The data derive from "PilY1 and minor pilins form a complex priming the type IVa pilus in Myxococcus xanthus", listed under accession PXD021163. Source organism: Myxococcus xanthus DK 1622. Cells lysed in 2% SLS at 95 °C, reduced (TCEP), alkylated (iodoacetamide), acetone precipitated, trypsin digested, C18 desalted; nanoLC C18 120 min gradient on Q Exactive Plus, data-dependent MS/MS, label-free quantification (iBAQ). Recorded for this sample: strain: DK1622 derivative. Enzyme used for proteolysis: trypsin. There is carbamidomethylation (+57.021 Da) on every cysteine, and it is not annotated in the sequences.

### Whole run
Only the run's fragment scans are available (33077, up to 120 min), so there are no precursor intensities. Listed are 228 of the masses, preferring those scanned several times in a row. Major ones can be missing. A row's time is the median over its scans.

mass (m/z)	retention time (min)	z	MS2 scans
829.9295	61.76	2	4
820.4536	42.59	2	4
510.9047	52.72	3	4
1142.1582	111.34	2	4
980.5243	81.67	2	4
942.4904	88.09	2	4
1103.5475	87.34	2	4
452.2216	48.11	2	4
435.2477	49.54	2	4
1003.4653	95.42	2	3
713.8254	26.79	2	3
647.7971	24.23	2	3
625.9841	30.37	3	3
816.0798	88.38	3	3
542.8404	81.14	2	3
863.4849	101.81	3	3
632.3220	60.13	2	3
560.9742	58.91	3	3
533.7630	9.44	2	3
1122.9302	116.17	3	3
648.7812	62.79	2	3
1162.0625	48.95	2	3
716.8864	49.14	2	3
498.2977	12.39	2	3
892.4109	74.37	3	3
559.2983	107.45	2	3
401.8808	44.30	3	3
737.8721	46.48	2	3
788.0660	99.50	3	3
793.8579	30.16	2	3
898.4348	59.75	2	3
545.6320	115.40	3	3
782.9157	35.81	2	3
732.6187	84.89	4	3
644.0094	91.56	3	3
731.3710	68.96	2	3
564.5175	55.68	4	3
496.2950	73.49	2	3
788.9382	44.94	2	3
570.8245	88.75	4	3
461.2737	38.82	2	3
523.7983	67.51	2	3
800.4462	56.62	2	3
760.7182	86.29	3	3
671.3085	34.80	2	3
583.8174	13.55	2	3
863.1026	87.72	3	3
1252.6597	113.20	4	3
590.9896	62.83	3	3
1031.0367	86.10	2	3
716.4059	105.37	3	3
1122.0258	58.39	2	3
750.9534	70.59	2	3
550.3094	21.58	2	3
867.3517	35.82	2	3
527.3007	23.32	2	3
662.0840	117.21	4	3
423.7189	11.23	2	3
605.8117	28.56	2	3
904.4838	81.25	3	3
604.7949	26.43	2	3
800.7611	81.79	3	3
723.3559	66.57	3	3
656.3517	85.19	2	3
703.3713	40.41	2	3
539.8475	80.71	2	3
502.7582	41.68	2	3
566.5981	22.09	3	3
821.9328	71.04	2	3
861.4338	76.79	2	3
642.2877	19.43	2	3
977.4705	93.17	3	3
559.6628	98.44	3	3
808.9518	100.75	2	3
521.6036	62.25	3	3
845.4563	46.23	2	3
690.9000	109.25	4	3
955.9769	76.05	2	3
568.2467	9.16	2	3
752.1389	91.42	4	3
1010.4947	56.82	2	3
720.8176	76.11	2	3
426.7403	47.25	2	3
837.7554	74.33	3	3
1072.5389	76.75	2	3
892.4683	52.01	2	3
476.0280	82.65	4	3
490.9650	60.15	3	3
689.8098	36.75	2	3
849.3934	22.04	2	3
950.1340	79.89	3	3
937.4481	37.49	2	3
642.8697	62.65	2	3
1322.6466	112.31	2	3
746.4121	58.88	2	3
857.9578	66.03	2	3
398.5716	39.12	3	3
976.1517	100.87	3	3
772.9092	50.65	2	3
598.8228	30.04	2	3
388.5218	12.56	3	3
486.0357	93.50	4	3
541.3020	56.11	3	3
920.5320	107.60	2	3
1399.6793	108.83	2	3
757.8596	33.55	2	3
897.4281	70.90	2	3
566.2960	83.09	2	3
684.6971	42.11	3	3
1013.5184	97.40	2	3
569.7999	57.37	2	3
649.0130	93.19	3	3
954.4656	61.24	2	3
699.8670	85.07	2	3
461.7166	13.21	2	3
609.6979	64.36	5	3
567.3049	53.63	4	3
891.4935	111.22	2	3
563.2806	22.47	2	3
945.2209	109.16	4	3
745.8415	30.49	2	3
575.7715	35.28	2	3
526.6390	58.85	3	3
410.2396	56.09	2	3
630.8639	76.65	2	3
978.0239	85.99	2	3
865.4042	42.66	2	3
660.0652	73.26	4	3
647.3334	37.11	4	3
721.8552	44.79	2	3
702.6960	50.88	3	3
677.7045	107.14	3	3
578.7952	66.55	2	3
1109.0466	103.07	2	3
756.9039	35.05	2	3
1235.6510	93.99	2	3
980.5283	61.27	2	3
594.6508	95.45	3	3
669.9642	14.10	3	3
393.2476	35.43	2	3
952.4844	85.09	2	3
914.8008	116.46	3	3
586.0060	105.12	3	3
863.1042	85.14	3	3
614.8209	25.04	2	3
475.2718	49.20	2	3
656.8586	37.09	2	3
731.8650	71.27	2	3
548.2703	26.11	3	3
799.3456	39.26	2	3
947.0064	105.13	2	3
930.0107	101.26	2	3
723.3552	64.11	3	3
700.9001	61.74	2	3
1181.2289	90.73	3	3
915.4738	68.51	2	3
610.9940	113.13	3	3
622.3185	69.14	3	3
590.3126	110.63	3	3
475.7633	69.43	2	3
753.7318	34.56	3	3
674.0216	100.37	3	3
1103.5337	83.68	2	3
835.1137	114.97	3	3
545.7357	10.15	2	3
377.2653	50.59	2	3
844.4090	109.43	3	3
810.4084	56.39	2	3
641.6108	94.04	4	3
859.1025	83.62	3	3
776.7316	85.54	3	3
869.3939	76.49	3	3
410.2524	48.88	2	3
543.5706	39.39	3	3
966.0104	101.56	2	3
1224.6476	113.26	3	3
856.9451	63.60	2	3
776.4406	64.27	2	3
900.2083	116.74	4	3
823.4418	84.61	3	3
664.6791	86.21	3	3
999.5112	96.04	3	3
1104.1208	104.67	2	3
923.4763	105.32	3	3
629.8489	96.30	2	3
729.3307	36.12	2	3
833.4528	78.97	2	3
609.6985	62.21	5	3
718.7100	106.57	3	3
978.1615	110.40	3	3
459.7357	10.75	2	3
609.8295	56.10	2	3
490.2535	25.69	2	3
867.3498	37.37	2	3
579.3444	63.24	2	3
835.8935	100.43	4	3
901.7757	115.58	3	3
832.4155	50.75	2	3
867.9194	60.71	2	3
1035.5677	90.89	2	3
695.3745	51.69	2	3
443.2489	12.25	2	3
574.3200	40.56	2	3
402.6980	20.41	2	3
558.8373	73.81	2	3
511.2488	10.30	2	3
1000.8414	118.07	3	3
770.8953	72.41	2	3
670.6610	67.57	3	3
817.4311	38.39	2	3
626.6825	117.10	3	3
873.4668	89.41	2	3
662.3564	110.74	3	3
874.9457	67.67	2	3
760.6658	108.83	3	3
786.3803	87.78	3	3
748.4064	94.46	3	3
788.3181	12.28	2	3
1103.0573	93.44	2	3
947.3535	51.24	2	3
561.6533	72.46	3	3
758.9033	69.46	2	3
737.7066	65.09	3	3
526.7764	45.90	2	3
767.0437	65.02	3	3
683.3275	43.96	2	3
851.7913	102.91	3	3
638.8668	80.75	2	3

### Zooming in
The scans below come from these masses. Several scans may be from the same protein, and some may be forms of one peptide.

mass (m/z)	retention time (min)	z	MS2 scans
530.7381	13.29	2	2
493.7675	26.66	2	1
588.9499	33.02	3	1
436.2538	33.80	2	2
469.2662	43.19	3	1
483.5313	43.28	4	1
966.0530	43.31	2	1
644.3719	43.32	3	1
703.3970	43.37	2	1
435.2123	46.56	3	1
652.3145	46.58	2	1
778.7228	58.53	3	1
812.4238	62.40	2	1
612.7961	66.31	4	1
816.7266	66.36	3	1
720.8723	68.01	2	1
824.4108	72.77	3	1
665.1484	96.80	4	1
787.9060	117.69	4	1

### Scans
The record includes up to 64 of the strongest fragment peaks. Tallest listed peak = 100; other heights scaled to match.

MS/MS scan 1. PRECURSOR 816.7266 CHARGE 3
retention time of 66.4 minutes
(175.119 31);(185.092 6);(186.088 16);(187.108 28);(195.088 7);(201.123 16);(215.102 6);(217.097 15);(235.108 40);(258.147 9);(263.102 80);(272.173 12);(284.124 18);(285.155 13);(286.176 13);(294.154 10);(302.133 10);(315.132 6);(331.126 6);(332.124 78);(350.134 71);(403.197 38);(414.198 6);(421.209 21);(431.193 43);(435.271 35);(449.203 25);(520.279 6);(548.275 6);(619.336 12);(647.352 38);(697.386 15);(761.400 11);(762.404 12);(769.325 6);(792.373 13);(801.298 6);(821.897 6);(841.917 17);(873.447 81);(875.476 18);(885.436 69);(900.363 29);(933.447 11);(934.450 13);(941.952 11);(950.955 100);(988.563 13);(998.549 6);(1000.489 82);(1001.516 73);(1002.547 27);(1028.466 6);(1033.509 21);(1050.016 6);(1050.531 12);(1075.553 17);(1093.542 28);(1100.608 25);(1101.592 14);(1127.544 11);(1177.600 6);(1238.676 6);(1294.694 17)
Top candidate: FDSVVMSCEVGHVKPEPDIFR
ID confidence: near certain
Fragment annotation: 175.119 [y1], 187.108 [int(SV)], 195.088 [int(GH)], 235.108 [a2], 263.102 [b2], 284.124 [int(DSV-18)], 286.176 [int(SVV)], 294.154 [int(VGH)], 302.133 [int(DSV)], 332.124 [b3-18], 350.134 [b3], 421.209 [a4], 431.193 [b4-18], 435.271 [y3], 449.203 [b4], 520.279 [a5], 548.275 [b5], 619.336 [y10^2], 647.352 [y5], 697.386 [y12^2], 841.917 [y14^2], 873.447 [y7], 885.436 [y15^2], 941.952 [y16-18^2], 950.955 [y16^2], 1000.489 [y17^2], 1050.016 [y18^2], 1093.542 [y19^2], 1100.608 [y9], 1294.694 [y11]

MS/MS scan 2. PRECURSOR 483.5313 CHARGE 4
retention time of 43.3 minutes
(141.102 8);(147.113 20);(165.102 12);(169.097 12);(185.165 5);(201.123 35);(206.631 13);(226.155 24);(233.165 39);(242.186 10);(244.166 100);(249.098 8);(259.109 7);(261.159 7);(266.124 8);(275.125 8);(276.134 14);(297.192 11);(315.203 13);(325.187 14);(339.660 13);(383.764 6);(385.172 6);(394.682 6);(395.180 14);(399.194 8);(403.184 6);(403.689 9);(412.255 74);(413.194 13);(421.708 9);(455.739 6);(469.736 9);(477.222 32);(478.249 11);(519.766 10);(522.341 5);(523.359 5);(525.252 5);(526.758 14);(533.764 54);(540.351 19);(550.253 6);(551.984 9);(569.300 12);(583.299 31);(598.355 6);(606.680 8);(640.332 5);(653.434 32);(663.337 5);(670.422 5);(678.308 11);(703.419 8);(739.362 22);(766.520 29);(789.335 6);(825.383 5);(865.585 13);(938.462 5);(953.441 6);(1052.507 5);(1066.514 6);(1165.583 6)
Top candidate: LFQHHQFQVILKPAPK
ID confidence: near certain
Fragment annotation: 141.102 [int(PA-28)], 147.113 [y1], 169.097 [int(PA)], 206.631 [y4^2], 226.155 [y2-18], 233.165 [a2], 242.186 [int(LK)], 244.166 [y2], 261.159 [b2], 266.124 [int(QH)], 275.125 [int(HH)], 276.134 [int(FQ)], 297.192 [y3-18], 315.203 [y3], 383.764 [y7^2], 403.184 [int(QHH)], 412.255 [y4], 413.194 [int(FQH)], 469.736 [b7^2], 525.252 [b8-17^2], 533.764 [b8^2], 540.351 [y5], 550.253 [int(FQHH)], 583.299 [b9^2], 606.680 [y15^3], 653.434 [y6], 663.337 [b5], 703.419 [y12^2], 766.520 [y7], 865.585 [y8], 938.462 [b7], 1066.514 [b8], 1165.583 [b9]

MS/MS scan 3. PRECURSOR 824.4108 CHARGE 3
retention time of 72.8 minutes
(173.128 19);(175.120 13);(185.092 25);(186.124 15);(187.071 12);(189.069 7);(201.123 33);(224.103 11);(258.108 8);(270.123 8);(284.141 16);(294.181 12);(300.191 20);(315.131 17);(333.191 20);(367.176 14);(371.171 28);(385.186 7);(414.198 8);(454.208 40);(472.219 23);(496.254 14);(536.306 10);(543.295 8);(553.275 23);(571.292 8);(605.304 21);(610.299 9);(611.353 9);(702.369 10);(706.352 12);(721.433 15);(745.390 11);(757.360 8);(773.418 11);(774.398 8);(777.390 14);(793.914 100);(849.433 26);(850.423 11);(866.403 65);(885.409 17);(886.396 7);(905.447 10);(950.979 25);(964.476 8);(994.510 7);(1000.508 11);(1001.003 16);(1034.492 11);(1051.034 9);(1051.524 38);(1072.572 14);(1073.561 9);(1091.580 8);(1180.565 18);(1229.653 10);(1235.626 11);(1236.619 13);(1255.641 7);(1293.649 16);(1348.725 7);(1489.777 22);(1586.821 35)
Top candidate: SPWTVGEQPPVLEGKPASDYWK
ID confidence: near certain
Fragment annotation: 173.128 [int(TV-28)], 185.092 [b2], 186.124 [int(GK)], 187.071 [int(GE)], 201.123 [int(TV)], 258.108 [int(EQ)], 284.141 [int(PW)], 294.181 [int(PPV)], 315.131 [int(GEQ)], 333.191 [y2], 371.171 [b3], 385.186 [y6^2], 414.198 [int(VGEQ)], 454.208 [b4-18], 472.219 [b4], 496.254 [y3], 536.306 [int(PPVLE)], 543.295 [a5], 553.275 [b5-18], 571.292 [b5], 610.299 [b6-18], 745.390 [y13^2], 757.360 [b7], 793.914 [y14^2], 849.433 [y15-17^2], 866.403 [y7], 885.409 [b8], 950.979 [y17^2], 994.510 [y8], 1000.508 [y18^2], 1001.003 [y18^2 M+1], 1034.492 [y9-17], 1051.034 [y19^2], 1051.524 [y9], 1180.565 [y10], 1293.649 [y11], 1489.777 [y13], 1586.821 [y14]

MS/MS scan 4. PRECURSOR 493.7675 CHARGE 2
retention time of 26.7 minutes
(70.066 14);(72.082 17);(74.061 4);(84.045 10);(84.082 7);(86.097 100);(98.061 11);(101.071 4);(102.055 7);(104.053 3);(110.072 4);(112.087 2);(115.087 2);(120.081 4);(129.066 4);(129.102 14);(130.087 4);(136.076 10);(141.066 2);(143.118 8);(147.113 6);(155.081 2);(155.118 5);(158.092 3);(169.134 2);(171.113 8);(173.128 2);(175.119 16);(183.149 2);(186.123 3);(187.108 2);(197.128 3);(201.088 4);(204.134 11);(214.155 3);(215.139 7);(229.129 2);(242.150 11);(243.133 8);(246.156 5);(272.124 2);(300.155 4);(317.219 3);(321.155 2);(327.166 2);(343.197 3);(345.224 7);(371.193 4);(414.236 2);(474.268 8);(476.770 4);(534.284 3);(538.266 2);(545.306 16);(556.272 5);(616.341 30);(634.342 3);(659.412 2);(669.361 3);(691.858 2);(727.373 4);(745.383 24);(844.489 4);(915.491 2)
Top candidate: AGLEAAEVAR
ID confidence: near certain
Fragment annotation: 72.082 [imm V], 84.045 [imm E-18], 86.097 [imm L/I], 101.071 [a2], 102.055 [imm E], 112.087 [imm R-17], 129.066 [b2], 143.118 [int(GL-28)], 158.092 [y1-17], 171.113 [int(GL)], 175.119 [y1], 201.088 [int(EA)], 214.155 [a3], 215.139 [int(LE-28)], 229.129 [y2-17], 242.150 [b3], 243.133 [int(LE)], 246.156 [y2], 272.124 [int(EAA)], 300.155 [int(GLE)], 343.197 [a4], 345.224 [y3], 371.193 [b4], 474.268 [y4], 545.306 [y5], 616.341 [y6], 727.373 [y7-18], 745.383 [y7], 915.491 [y9]

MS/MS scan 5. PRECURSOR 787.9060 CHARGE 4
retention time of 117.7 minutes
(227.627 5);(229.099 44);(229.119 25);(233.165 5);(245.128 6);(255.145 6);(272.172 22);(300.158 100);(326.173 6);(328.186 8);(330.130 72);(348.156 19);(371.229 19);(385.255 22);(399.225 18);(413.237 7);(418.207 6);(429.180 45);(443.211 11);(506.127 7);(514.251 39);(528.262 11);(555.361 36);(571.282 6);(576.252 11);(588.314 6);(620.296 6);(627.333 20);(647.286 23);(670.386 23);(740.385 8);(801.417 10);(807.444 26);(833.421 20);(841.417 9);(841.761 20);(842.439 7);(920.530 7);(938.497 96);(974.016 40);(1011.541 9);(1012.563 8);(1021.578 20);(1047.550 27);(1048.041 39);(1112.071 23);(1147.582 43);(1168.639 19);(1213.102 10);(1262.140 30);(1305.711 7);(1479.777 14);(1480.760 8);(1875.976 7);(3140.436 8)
Top candidate: ALDVDLPMAEFAPLWSSHFTLHDAVLPR
ID confidence: near certain
Fragment annotation: 229.099 [int(PM)], 229.119 [int(LD)], 255.145 [y2-17], 272.172 [y2], 300.158 [b3], 326.173 [int(DLP)], 328.186 [int(LDV)], 330.130 [int(DVD)], 348.156 [int(AEF)], 371.229 [a4], 385.255 [y3], 399.225 [b4], 429.180 [int(PMAE)], 443.211 [int(LDVD)], 514.251 [b5], 555.361 [y5], 576.252 [int(PMAEF)], 627.333 [b6], 647.286 [int(PMAEFA)], 670.386 [y6], 740.385 [y13^2], 807.444 [y7], 833.421 [y14^2], 841.417 [y22^3], 920.530 [y8], 938.497 [y16^2], 974.016 [y17^2], 1021.578 [y9], 1047.550 [y18^2], 1112.071 [y19^2], 1147.582 [y20^2], 1168.639 [y10], 1213.102 [y21^2], 1305.711 [y11], 1479.777 [y13], 1875.976 [y16]

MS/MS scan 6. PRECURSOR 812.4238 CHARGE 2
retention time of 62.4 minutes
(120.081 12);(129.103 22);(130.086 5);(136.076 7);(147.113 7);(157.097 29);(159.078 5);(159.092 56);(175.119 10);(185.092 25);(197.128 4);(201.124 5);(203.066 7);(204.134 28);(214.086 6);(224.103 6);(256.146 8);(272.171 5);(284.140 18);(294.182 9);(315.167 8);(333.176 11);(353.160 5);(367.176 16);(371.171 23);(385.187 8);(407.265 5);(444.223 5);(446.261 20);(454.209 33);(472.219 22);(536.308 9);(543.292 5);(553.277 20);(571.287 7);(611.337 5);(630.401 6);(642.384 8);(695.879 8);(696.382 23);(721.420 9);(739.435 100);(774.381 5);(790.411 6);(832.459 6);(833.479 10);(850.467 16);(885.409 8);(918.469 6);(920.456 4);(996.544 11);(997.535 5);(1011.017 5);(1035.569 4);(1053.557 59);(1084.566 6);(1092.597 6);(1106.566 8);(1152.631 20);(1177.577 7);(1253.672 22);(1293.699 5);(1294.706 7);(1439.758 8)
Against scan 3, this peptide measures about 847.38 Da lighter. The peaks in common include that scan's b2, b3, b4, b5 and b8. Shifted by that mass: scan 3's y11 to 446.261 (y4 here), y13 to 642.384 (y6 here), y14 to 739.435 (y7 here).
Top candidate: SPWTVGEQPPVLEGK
ID confidence: near certain
Fragment annotation: 129.103 [y1-18], 130.086 [y1-17], 147.113 [y1], 157.097 [a2], 159.092 [imm W], 185.092 [b2], 197.128 [int(PV)], 201.124 [int(TV)], 204.134 [y2], 256.146 [int(PW-28)], 284.140 [int(PW)], 294.182 [int(PPV)], 315.167 [y3-18], 333.176 [y3], 353.160 [b3-18], 367.176 [int(PWT-18)], 371.171 [b3], 385.187 [int(PWT)], 407.265 [int(PPVL)], 444.223 [a4], 446.261 [y4], 454.209 [b4-18], 472.219 [b4], 536.308 [int(PPVLE)], 543.292 [a5], 553.277 [b5-18], 571.287 [b5], 642.384 [y6], 721.420 [y7-18], 739.435 [y7], 850.467 [y8-17], 885.409 [b8], 996.544 [y9], 1053.557 [y10], 1152.631 [y11], 1253.672 [y12], 1439.758 [y13]

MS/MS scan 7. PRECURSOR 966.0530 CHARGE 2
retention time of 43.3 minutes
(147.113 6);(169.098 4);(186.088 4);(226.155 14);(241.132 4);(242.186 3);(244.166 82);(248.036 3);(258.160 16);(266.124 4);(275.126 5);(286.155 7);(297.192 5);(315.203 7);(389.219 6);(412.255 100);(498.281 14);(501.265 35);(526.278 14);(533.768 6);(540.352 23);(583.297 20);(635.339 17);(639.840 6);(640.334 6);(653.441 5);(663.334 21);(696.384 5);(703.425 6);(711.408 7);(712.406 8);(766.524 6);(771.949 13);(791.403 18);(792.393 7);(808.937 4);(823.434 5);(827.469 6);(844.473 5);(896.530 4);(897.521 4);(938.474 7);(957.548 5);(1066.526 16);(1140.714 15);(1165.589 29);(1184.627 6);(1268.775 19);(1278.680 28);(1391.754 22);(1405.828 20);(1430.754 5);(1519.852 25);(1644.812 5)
The same neutral mass as scan 2, in a different charge state and at about the same time. The peaks in common include that scan's y1, y2, y3, y4, y5, y6, y7 and y12^2.
Top candidate: LFQHHQFQVILKPAPK
ID confidence: near certain
Fragment annotation: 147.113 [y1], 169.098 [int(PA)], 226.155 [y2-18], 242.186 [int(LK)], 244.166 [y2], 266.124 [int(QH)], 275.126 [int(HH)], 297.192 [y3-18], 315.203 [y3], 389.219 [b3], 412.255 [y4], 498.281 [a4], 526.278 [b4], 533.768 [b8^2], 540.352 [y5], 583.297 [b9^2], 635.339 [a5], 639.840 [b10^2], 653.441 [y6], 663.334 [b5], 696.384 [b11^2], 703.425 [y12^2], 766.524 [y7], 771.949 [y13^2], 791.403 [b6], 827.469 [y14-17^2], 844.473 [b14^2], 938.474 [b7], 957.548 [precursor-17^2], 1066.526 [b8], 1140.714 [y10], 1165.589 [b9], 1268.775 [y11], 1278.680 [b10], 1391.754 [b11], 1405.828 [y12], 1519.852 [b12]

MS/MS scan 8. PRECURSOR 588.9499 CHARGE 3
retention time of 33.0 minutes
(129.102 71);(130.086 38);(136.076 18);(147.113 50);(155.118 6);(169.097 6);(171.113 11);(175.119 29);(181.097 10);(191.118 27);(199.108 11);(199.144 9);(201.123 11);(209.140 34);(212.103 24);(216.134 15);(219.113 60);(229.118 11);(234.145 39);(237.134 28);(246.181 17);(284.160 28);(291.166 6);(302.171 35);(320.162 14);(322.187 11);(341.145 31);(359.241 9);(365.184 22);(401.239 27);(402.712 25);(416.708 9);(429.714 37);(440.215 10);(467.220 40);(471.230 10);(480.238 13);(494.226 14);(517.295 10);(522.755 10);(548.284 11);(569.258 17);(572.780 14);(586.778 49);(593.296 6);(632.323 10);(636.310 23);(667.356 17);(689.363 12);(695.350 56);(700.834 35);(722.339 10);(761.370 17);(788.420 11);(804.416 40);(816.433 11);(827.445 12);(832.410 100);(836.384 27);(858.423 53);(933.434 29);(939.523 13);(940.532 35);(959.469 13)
Top candidate: YREVFHPNEVEMSK
ID confidence: near certain
Fragment annotation: 129.102 [y1-18], 130.086 [y1-17], 136.076 [imm Y], 147.113 [y1], 216.134 [y2-18], 234.145 [y2], 341.145 [int(PNE)], 365.184 [y3], 416.708 [b6^2], 440.215 [int(PNEV)], 467.220 [y8^2], 494.226 [y4], 548.284 [b4], 569.258 [int(PNEVE)], 586.778 [b9^2], 593.296 [y5], 636.310 [b10^2], 667.356 [a5], 695.350 [b5], 700.834 [b11^2], 722.339 [y6], 804.416 [a6], 832.410 [b6], 836.384 [y7], 933.434 [y8]

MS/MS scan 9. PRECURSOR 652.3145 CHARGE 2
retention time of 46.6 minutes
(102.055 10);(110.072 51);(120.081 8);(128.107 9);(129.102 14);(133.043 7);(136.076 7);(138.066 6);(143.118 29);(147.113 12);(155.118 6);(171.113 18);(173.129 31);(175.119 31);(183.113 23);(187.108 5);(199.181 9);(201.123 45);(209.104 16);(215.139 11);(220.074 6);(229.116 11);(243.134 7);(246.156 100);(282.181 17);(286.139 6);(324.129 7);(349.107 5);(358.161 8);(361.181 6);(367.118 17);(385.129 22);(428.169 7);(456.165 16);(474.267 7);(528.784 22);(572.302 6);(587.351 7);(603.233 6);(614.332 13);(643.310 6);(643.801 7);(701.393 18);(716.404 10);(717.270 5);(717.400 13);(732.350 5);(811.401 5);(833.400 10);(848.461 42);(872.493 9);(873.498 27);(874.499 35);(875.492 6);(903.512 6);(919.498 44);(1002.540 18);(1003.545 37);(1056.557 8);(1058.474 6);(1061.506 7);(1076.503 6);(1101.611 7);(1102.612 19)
Top candidate: CSHAFNLLDAR
ID confidence: near certain
Fragment annotation: 110.072 [imm H], 120.081 [imm F], 133.043 [a1], 175.119 [y1], 201.123 [int(LD-28)], 209.104 [int(HA)], 220.074 [a2], 229.116 [int(LD)], 246.156 [y2], 361.181 [y3], 367.118 [b3-18], 385.129 [b3], 428.169 [a4], 456.165 [b4], 474.267 [y4], 528.784 [y9^2], 572.302 [y10^2], 587.351 [y5], 603.233 [b5], 643.310 [precursor-18^2], 643.801 [precursor-17^2], 701.393 [y6], 717.270 [b6], 848.461 [y7], 919.498 [y8], 1056.557 [y9], 1058.474 [b9]

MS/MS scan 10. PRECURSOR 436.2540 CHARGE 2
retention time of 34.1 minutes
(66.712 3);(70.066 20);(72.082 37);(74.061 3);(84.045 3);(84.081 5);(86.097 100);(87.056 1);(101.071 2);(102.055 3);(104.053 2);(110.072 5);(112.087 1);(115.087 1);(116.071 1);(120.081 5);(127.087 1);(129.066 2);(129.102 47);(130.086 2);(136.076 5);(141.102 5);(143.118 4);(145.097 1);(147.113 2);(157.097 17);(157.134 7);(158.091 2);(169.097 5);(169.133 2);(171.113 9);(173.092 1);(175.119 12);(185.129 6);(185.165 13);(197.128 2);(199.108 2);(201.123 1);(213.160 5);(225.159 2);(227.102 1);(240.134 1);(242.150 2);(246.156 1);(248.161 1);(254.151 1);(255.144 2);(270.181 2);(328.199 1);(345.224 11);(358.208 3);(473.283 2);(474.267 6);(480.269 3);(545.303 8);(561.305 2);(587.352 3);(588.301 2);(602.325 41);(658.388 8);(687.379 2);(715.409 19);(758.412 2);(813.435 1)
Top candidate: GVLGAEGIR
ID confidence: near certain
Fragment annotation: 72.082 [imm V], 84.045 [imm E-18], 86.097 [imm L/I], 101.071 [int(GA-28)], 102.055 [imm E], 112.087 [imm R-17], 129.066 [int(GA)], 129.102 [a2], 143.118 [int(LG-28)], 157.097 [b2], 158.091 [y1-17], 171.113 [int(LG)], 175.119 [y1], 185.165 [int(VL-28)], 213.160 [int(VL)], 242.150 [int(LGA)], 270.181 [b3], 328.199 [y3-17], 345.224 [y3], 358.208 [y7^2], 474.267 [y4], 545.303 [y5], 602.325 [y6], 715.409 [y7]

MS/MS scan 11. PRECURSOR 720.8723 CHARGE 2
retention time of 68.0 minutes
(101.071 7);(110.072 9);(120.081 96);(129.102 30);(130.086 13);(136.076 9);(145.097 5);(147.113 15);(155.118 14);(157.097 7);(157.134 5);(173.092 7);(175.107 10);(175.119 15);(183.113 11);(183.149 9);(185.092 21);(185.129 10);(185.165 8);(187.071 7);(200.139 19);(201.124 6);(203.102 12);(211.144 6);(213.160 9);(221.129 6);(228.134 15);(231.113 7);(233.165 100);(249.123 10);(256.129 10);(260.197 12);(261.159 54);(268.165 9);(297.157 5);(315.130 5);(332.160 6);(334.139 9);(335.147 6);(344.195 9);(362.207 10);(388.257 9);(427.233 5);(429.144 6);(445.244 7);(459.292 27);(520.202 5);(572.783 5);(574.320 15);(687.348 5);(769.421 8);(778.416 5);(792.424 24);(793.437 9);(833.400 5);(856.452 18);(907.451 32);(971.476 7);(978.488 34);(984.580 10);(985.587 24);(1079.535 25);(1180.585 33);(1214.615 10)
Top candidate: LFTTADAFDAQLK
ID confidence: near certain
Fragment annotation: 101.071 [imm Q], 120.081 [imm F], 129.102 [y1-18], 130.086 [y1-17], 145.097 [int(TA-28)], 147.113 [y1], 173.092 [int(TA)], 175.107 [int(TT-28)], 185.092 [int(TT-18)], 187.071 [int(AD)], 203.102 [int(TT)], 221.129 [int(FT-28)], 231.113 [int(FT-18)], 233.165 [a2], 249.123 [int(FT)], 260.197 [y2], 261.159 [b2], 315.130 [int(DAQ)], 334.139 [int(DAF)], 344.195 [b3-18], 362.207 [b3], 388.257 [y3], 445.244 [b4-18], 459.292 [y4], 574.320 [y5], 792.424 [y7], 907.451 [y8], 978.488 [y9], 1079.535 [y10], 1180.585 [y11]

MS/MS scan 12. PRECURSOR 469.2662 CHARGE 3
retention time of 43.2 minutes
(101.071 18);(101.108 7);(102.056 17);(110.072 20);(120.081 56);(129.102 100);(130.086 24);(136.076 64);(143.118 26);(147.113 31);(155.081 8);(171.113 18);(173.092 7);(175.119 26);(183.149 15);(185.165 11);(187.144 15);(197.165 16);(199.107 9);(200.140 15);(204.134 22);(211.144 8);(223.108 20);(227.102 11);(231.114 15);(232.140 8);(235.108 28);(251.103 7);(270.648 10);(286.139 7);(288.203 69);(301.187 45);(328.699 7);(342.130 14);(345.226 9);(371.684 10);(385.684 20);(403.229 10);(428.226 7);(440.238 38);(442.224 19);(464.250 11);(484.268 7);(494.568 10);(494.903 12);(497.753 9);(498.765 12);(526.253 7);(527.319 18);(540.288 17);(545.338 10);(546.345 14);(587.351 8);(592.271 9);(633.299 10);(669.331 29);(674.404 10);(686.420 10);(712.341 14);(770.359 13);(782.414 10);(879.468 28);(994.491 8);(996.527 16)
Top candidate: KIGIDPLEHDIR
ID confidence: near certain
Fragment annotation: 101.108 [a1], 102.056 [imm E], 110.072 [imm H], 175.119 [y1], 270.648 [y4^2], 286.139 [int(GID)], 288.203 [y2], 403.229 [y3], 440.238 [y7^2], 497.753 [y8^2], 527.319 [b5], 540.288 [y4], 592.271 [int(PLEHD)], 669.331 [y5], 782.414 [y6], 879.468 [y7], 994.491 [y8]
Probably co-isolated: TYRPDHLIPEDAYPGK (4+), giving 147.113 [y1], 204.134 [y2], 301.187 [y3], 464.250 [y4], 633.299 [b5], 770.359 [b6], 996.527 [b8]

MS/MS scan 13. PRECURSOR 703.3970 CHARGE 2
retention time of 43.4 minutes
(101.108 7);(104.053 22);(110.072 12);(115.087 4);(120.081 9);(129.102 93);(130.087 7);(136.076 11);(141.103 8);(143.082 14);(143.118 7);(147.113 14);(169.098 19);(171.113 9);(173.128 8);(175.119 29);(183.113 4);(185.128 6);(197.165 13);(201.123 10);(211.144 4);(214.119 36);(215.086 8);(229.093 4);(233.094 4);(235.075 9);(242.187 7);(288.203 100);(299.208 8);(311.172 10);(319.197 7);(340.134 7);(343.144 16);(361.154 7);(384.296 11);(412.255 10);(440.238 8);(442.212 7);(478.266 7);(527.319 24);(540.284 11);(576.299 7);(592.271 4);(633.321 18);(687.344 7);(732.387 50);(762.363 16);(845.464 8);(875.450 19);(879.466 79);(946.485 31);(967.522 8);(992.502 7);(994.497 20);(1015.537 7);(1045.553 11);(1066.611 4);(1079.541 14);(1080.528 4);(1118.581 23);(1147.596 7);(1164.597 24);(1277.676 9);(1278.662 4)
The same neutral mass as scan 12, in a different charge state and at about the same time. Recurring here: scan 12's b5, y1, y2, y4, y7, y7^2 and y8.
Top candidate: KIGIDPLEHDIR
ID confidence: near certain
Fragment annotation: 101.108 [a1], 110.072 [imm H], 175.119 [y1], 242.187 [b2], 288.203 [y2], 299.208 [b3], 440.238 [y7^2], 527.319 [b5], 540.284 [y4], 592.271 [int(PLEHD)], 879.466 [y7], 994.497 [y8], 1118.581 [b10], 1164.597 [y10], 1277.676 [y11]

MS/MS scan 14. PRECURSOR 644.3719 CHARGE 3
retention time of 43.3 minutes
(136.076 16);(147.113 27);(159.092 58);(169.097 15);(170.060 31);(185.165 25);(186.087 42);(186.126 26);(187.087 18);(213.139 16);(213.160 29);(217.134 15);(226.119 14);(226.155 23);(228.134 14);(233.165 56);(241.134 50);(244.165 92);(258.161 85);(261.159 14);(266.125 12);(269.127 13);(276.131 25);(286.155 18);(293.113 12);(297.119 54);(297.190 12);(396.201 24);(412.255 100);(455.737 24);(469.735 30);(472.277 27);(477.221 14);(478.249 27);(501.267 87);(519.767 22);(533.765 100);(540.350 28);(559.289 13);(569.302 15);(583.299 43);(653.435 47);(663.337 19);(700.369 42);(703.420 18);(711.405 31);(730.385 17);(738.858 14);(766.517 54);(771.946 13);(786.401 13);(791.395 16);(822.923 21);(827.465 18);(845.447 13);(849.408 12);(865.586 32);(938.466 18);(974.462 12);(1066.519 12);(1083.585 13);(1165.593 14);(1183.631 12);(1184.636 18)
The same neutral mass as scan 2, at another charge and at about the same time. Recurring here: scan 2's y1, y2, y4, y5, y6, y7, y8 and y12^2.
Top candidate: LFQHHQFQVILKPAPK
ID confidence: near certain
Fragment annotation: 147.113 [y1], 169.097 [int(PA)], 185.165 [int(VI-28)], 213.160 [int(VI)], 226.155 [y2-18], 228.134 [int(QV)], 233.165 [a2], 244.165 [y2], 261.159 [b2], 266.125 [int(QH)], 297.190 [y3-18], 396.201 [b6^2], 412.255 [y4], 469.735 [b7^2], 533.765 [b8^2], 540.350 [y5], 583.299 [b9^2], 653.435 [y6], 663.337 [b5], 703.420 [y12^2], 766.517 [y7], 771.946 [y13^2], 791.395 [b6], 827.465 [y14-17^2], 865.586 [y8], 938.466 [b7], 1066.519 [b8], 1165.593 [b9]

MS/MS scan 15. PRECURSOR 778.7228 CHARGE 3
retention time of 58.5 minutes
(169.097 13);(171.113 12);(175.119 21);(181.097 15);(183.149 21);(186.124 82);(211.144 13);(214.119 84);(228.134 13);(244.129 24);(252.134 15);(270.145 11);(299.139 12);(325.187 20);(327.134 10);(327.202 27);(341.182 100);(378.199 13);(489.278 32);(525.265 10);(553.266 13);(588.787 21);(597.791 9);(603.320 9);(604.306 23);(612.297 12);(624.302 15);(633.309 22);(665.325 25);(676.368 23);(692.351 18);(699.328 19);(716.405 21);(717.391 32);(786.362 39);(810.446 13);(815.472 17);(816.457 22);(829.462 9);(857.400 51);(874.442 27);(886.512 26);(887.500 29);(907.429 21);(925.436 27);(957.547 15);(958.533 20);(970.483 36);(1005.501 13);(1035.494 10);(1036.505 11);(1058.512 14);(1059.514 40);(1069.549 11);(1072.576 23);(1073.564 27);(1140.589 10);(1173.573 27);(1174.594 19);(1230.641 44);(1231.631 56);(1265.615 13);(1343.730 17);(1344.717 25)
Top candidate: TAHLGDTASAPTAAVLASSSFSSGK
ID confidence: very likely
Fragment annotation: 186.124 [y2-18], 244.129 [int(TAA)], 252.134 [int(APT-18)], 270.145 [int(APT)], 341.182 [int(APTA)], 378.199 [y4], 525.265 [y5], 553.266 [b12-18^2], 588.787 [b13-18^2], 597.791 [b13^2], 612.297 [y6], 624.302 [b14-18^2], 633.309 [b14^2], 699.328 [y7], 786.362 [y8], 857.400 [y9], 907.429 [b10-18], 925.436 [b10], 970.483 [y10], 1069.549 [y11], 1140.589 [y12], 1265.615 [b14]

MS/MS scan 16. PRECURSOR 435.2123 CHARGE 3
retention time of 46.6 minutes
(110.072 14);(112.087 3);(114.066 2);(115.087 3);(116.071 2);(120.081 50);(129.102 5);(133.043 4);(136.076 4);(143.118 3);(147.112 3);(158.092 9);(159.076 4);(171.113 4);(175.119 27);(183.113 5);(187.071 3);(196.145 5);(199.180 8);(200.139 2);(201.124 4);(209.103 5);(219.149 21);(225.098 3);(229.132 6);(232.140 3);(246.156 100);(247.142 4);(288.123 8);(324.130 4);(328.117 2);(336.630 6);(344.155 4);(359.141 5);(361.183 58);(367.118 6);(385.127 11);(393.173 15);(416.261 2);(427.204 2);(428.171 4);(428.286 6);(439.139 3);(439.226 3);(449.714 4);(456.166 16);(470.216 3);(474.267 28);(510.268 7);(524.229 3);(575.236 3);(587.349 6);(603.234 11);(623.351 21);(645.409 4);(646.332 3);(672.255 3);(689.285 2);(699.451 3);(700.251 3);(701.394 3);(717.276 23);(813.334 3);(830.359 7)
The same neutral mass as scan 9, at another charge and at about the same time. The peaks in common include that scan's b5, b6, y1, y2, y3, y4, y5 and y6.
Top candidate: CSHAFNLLDAR
ID confidence: near certain
Fragment annotation: 110.072 [imm H], 112.087 [imm R-17], 120.081 [imm F], 133.043 [a1], 158.092 [y1-17], 159.076 [int(DA-28)], 175.119 [y1], 187.071 [int(DA)], 209.103 [int(HA)], 225.098 [int(SH)], 229.132 [y2-17], 246.156 [y2], 344.155 [y3-17], 359.141 [b6^2], 361.183 [y3], 367.118 [b3-18], 385.127 [b3], 428.171 [a4], 456.166 [b4], 470.216 [int(HAFN)], 474.267 [y4], 575.236 [a5], 587.349 [y5], 603.234 [b5], 689.285 [a6], 700.251 [b6-17], 701.394 [y6], 717.276 [b6], 813.334 [b7-17], 830.359 [b7]

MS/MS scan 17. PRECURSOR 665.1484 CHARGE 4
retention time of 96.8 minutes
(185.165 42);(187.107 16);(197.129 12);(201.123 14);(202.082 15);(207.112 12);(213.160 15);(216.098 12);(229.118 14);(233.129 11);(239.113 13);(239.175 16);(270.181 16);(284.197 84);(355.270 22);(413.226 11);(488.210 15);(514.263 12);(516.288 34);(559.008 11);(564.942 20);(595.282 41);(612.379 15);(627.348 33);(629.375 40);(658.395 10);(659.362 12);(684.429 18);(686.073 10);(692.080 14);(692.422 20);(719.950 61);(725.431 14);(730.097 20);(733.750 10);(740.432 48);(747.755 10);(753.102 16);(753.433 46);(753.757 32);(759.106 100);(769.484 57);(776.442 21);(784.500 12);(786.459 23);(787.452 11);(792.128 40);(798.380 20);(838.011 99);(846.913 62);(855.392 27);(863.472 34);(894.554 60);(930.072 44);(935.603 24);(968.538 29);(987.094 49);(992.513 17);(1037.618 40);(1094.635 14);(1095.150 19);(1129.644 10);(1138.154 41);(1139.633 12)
Top candidate: LGLVSNTNALHVAYLRPLLPVLQR
ID confidence: near certain
Fragment annotation: 185.165 [int(LV-28)], 187.107 [int(VS)], 197.129 [int(PV)], 202.082 [int(SN)], 213.160 [int(LV)], 216.098 [int(NT)], 270.181 [int(GLV)], 284.197 [b3], 559.008 [y14^3], 612.379 [y5], 658.395 [y17^3], 684.429 [y11^2], 692.080 [y18^3], 719.950 [y12^2], 730.097 [y19^3], 759.106 [y20^3], 769.484 [y13^2], 792.128 [y21^3], 838.011 [y14^2], 894.554 [y15^2], 930.072 [y16^2], 935.603 [y8], 987.094 [y17^2], 1037.618 [y18^2], 1094.635 [y19^2], 1129.644 [y20-17^2], 1138.154 [y20^2]
Probably co-isolated: THNLEPYFESFINNLR (3+), giving 239.113 [b2], 516.288 [y4], 595.282 [b5], 629.375 [y5], 776.442 [y6], 863.472 [y7], 992.513 [y8]

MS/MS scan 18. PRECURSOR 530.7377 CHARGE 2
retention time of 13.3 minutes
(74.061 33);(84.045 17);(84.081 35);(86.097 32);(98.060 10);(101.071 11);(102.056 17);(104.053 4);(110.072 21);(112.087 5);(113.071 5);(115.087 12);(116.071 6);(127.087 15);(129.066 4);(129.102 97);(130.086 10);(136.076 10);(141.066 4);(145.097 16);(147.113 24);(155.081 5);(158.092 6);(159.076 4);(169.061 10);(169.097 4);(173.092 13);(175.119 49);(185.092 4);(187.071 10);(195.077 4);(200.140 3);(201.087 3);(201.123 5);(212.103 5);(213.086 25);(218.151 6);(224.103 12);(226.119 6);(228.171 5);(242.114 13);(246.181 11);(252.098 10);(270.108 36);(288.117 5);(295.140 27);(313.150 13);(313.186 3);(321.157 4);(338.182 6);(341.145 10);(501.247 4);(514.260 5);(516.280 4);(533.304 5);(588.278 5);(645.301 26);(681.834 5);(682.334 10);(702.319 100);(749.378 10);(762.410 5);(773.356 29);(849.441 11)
Top candidate: EGTAGGSYYR
ID confidence: near certain
Fragment annotation: 74.061 [imm T], 84.045 [imm E-18], 102.056 [a1], 112.087 [imm R-17], 136.076 [imm Y], 158.092 [y1-17], 159.076 [a2], 169.061 [b2-18], 175.119 [y1], 187.071 [b2], 270.108 [b3-18], 288.117 [b3], 321.157 [y2-17], 338.182 [y2], 341.145 [b4-18], 501.247 [y3], 588.278 [y4], 645.301 [y5], 702.319 [y6], 773.356 [y7]

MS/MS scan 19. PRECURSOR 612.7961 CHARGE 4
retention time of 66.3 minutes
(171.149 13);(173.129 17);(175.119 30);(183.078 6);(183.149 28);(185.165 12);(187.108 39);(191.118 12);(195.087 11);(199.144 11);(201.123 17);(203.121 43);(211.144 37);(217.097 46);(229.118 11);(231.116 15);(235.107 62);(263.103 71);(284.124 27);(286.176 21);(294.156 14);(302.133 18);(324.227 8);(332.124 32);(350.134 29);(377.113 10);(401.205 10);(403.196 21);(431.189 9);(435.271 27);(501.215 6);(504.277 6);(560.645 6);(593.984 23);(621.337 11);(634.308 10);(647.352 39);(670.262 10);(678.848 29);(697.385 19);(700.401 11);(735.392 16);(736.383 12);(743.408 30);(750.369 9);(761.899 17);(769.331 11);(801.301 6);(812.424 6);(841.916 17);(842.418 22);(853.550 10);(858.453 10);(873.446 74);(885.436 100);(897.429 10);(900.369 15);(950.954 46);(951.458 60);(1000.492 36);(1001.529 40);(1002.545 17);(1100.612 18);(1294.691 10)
Same neutral mass as scan 1, in a different charge state and at about the same time. Shared peaks include scan 1's y7, y9, y11, y12^2, y14^2, y15^2, y16^2 and y17^2.
Top candidate: FDSVVMSCEVGHVKPEPDIFR
ID confidence: near certain
Fragment annotation: 171.149 [int(VV-28)], 175.119 [y1], 187.108 [int(SV)], 195.087 [int(GH)], 199.144 [int(VV)], 201.123 [int(EV-28)], 203.121 [int(VM-28)], 229.118 [int(EV)], 231.116 [int(VM)], 235.107 [a2], 263.103 [b2], 284.124 [int(DSV-18)], 286.176 [int(SVV)], 294.156 [int(VGH)], 302.133 [int(DSV)], 332.124 [b3-18], 350.134 [b3], 377.113 [int(SCE)], 401.205 [int(DSVV)], 431.189 [b4-18], 435.271 [y3], 634.308 [y16^3], 647.352 [y5], 697.385 [y12^2], 761.899 [y13^2], 841.916 [y14^2], 842.418 [y14^2 M+1], 873.446 [y7], 885.436 [y15^2], 950.954 [y16^2], 951.458 [y16^2 M+1], 1000.492 [y17^2], 1001.529 [y8], 1100.612 [y9], 1294.691 [y11]

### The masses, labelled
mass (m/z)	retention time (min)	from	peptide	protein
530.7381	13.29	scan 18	EGTAGGSYYR	Uncharacterized protein (Q1DCK0)
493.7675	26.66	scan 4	AGLEAAEVAR	HAD-superfamily hydrolase, subfamily IA, variant 3 (Q1DDY5)
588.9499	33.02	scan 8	YREVFHPNEVEMSK	glyQ
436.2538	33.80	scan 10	GVLGAEGIR	HAD-superfamily hydrolase, subfamily IA, variant 3 (Q1DDY5)
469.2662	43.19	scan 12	KIGIDPLEHDIR	glyQ
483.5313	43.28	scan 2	LFQHHQFQVILKPAPK	glyQ
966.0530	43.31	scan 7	LFQHHQFQVILKPAPK	glyQ
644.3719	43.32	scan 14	LFQHHQFQVILKPAPK	glyQ
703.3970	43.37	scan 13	KIGIDPLEHDIR	glyQ
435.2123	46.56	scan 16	CSHAFNLLDAR	glyQ
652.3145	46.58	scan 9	CSHAFNLLDAR	glyQ
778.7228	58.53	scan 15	TAHLGDTASAPTAAVLASSSFSSGK	Uncharacterized protein (Q1DCK0)
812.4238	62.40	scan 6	SPWTVGEQPPVLEGK	glyQ
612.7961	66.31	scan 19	FDSVVMSCEVGHVKPEPDIFR	HAD-superfamily hydrolase, subfamily IA, variant 3 (Q1DDY5)
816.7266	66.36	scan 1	FDSVVMSCEVGHVKPEPDIFR	HAD-superfamily hydrolase, subfamily IA, variant 3 (Q1DDY5)
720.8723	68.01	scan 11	LFTTADAFDAQLK	HAD-superfamily hydrolase, subfamily IA, variant 3 (Q1DDY5)
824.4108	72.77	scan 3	SPWTVGEQPPVLEGKPASDYWK	glyQ
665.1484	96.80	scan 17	LGLVSNTNALHVAYLRPLLPVLQR	HAD-superfamily hydrolase, subfamily IA, variant 3 (Q1DDY5)
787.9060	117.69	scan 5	ALDVDLPMAEFAPLWSSHFTLHDAVLPR	HAD-superfamily hydrolase, subfamily IA, variant 3 (Q1DDY5)

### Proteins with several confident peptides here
- Scans 1, 4, 5, 10, 11, 17 and 19: 6 peptides of HAD-superfamily hydrolase, subfamily IA, variant 3 (MXAN_0877, Q1DDY5). These scans cover residues 31-40, 53-61, 67-94, 104-148 and 183-195 of its 199 residues.
- Scans 2, 3, 6, 7, 8, 9, 12, 13, 14 and 16: 6 peptides of Glycine--tRNA ligase alpha subunit (glyQ, Q1D7S0). These scans cover residues 71-86, 98-109, 185-198, 239-249 and 289-310 of its 330 residues.
- Scans 15 and 18: 2 peptides of Uncharacterized protein (MXAN_1366, Q1DCK0). These scans cover residues 97-121 and 133-142 of its 165 residues.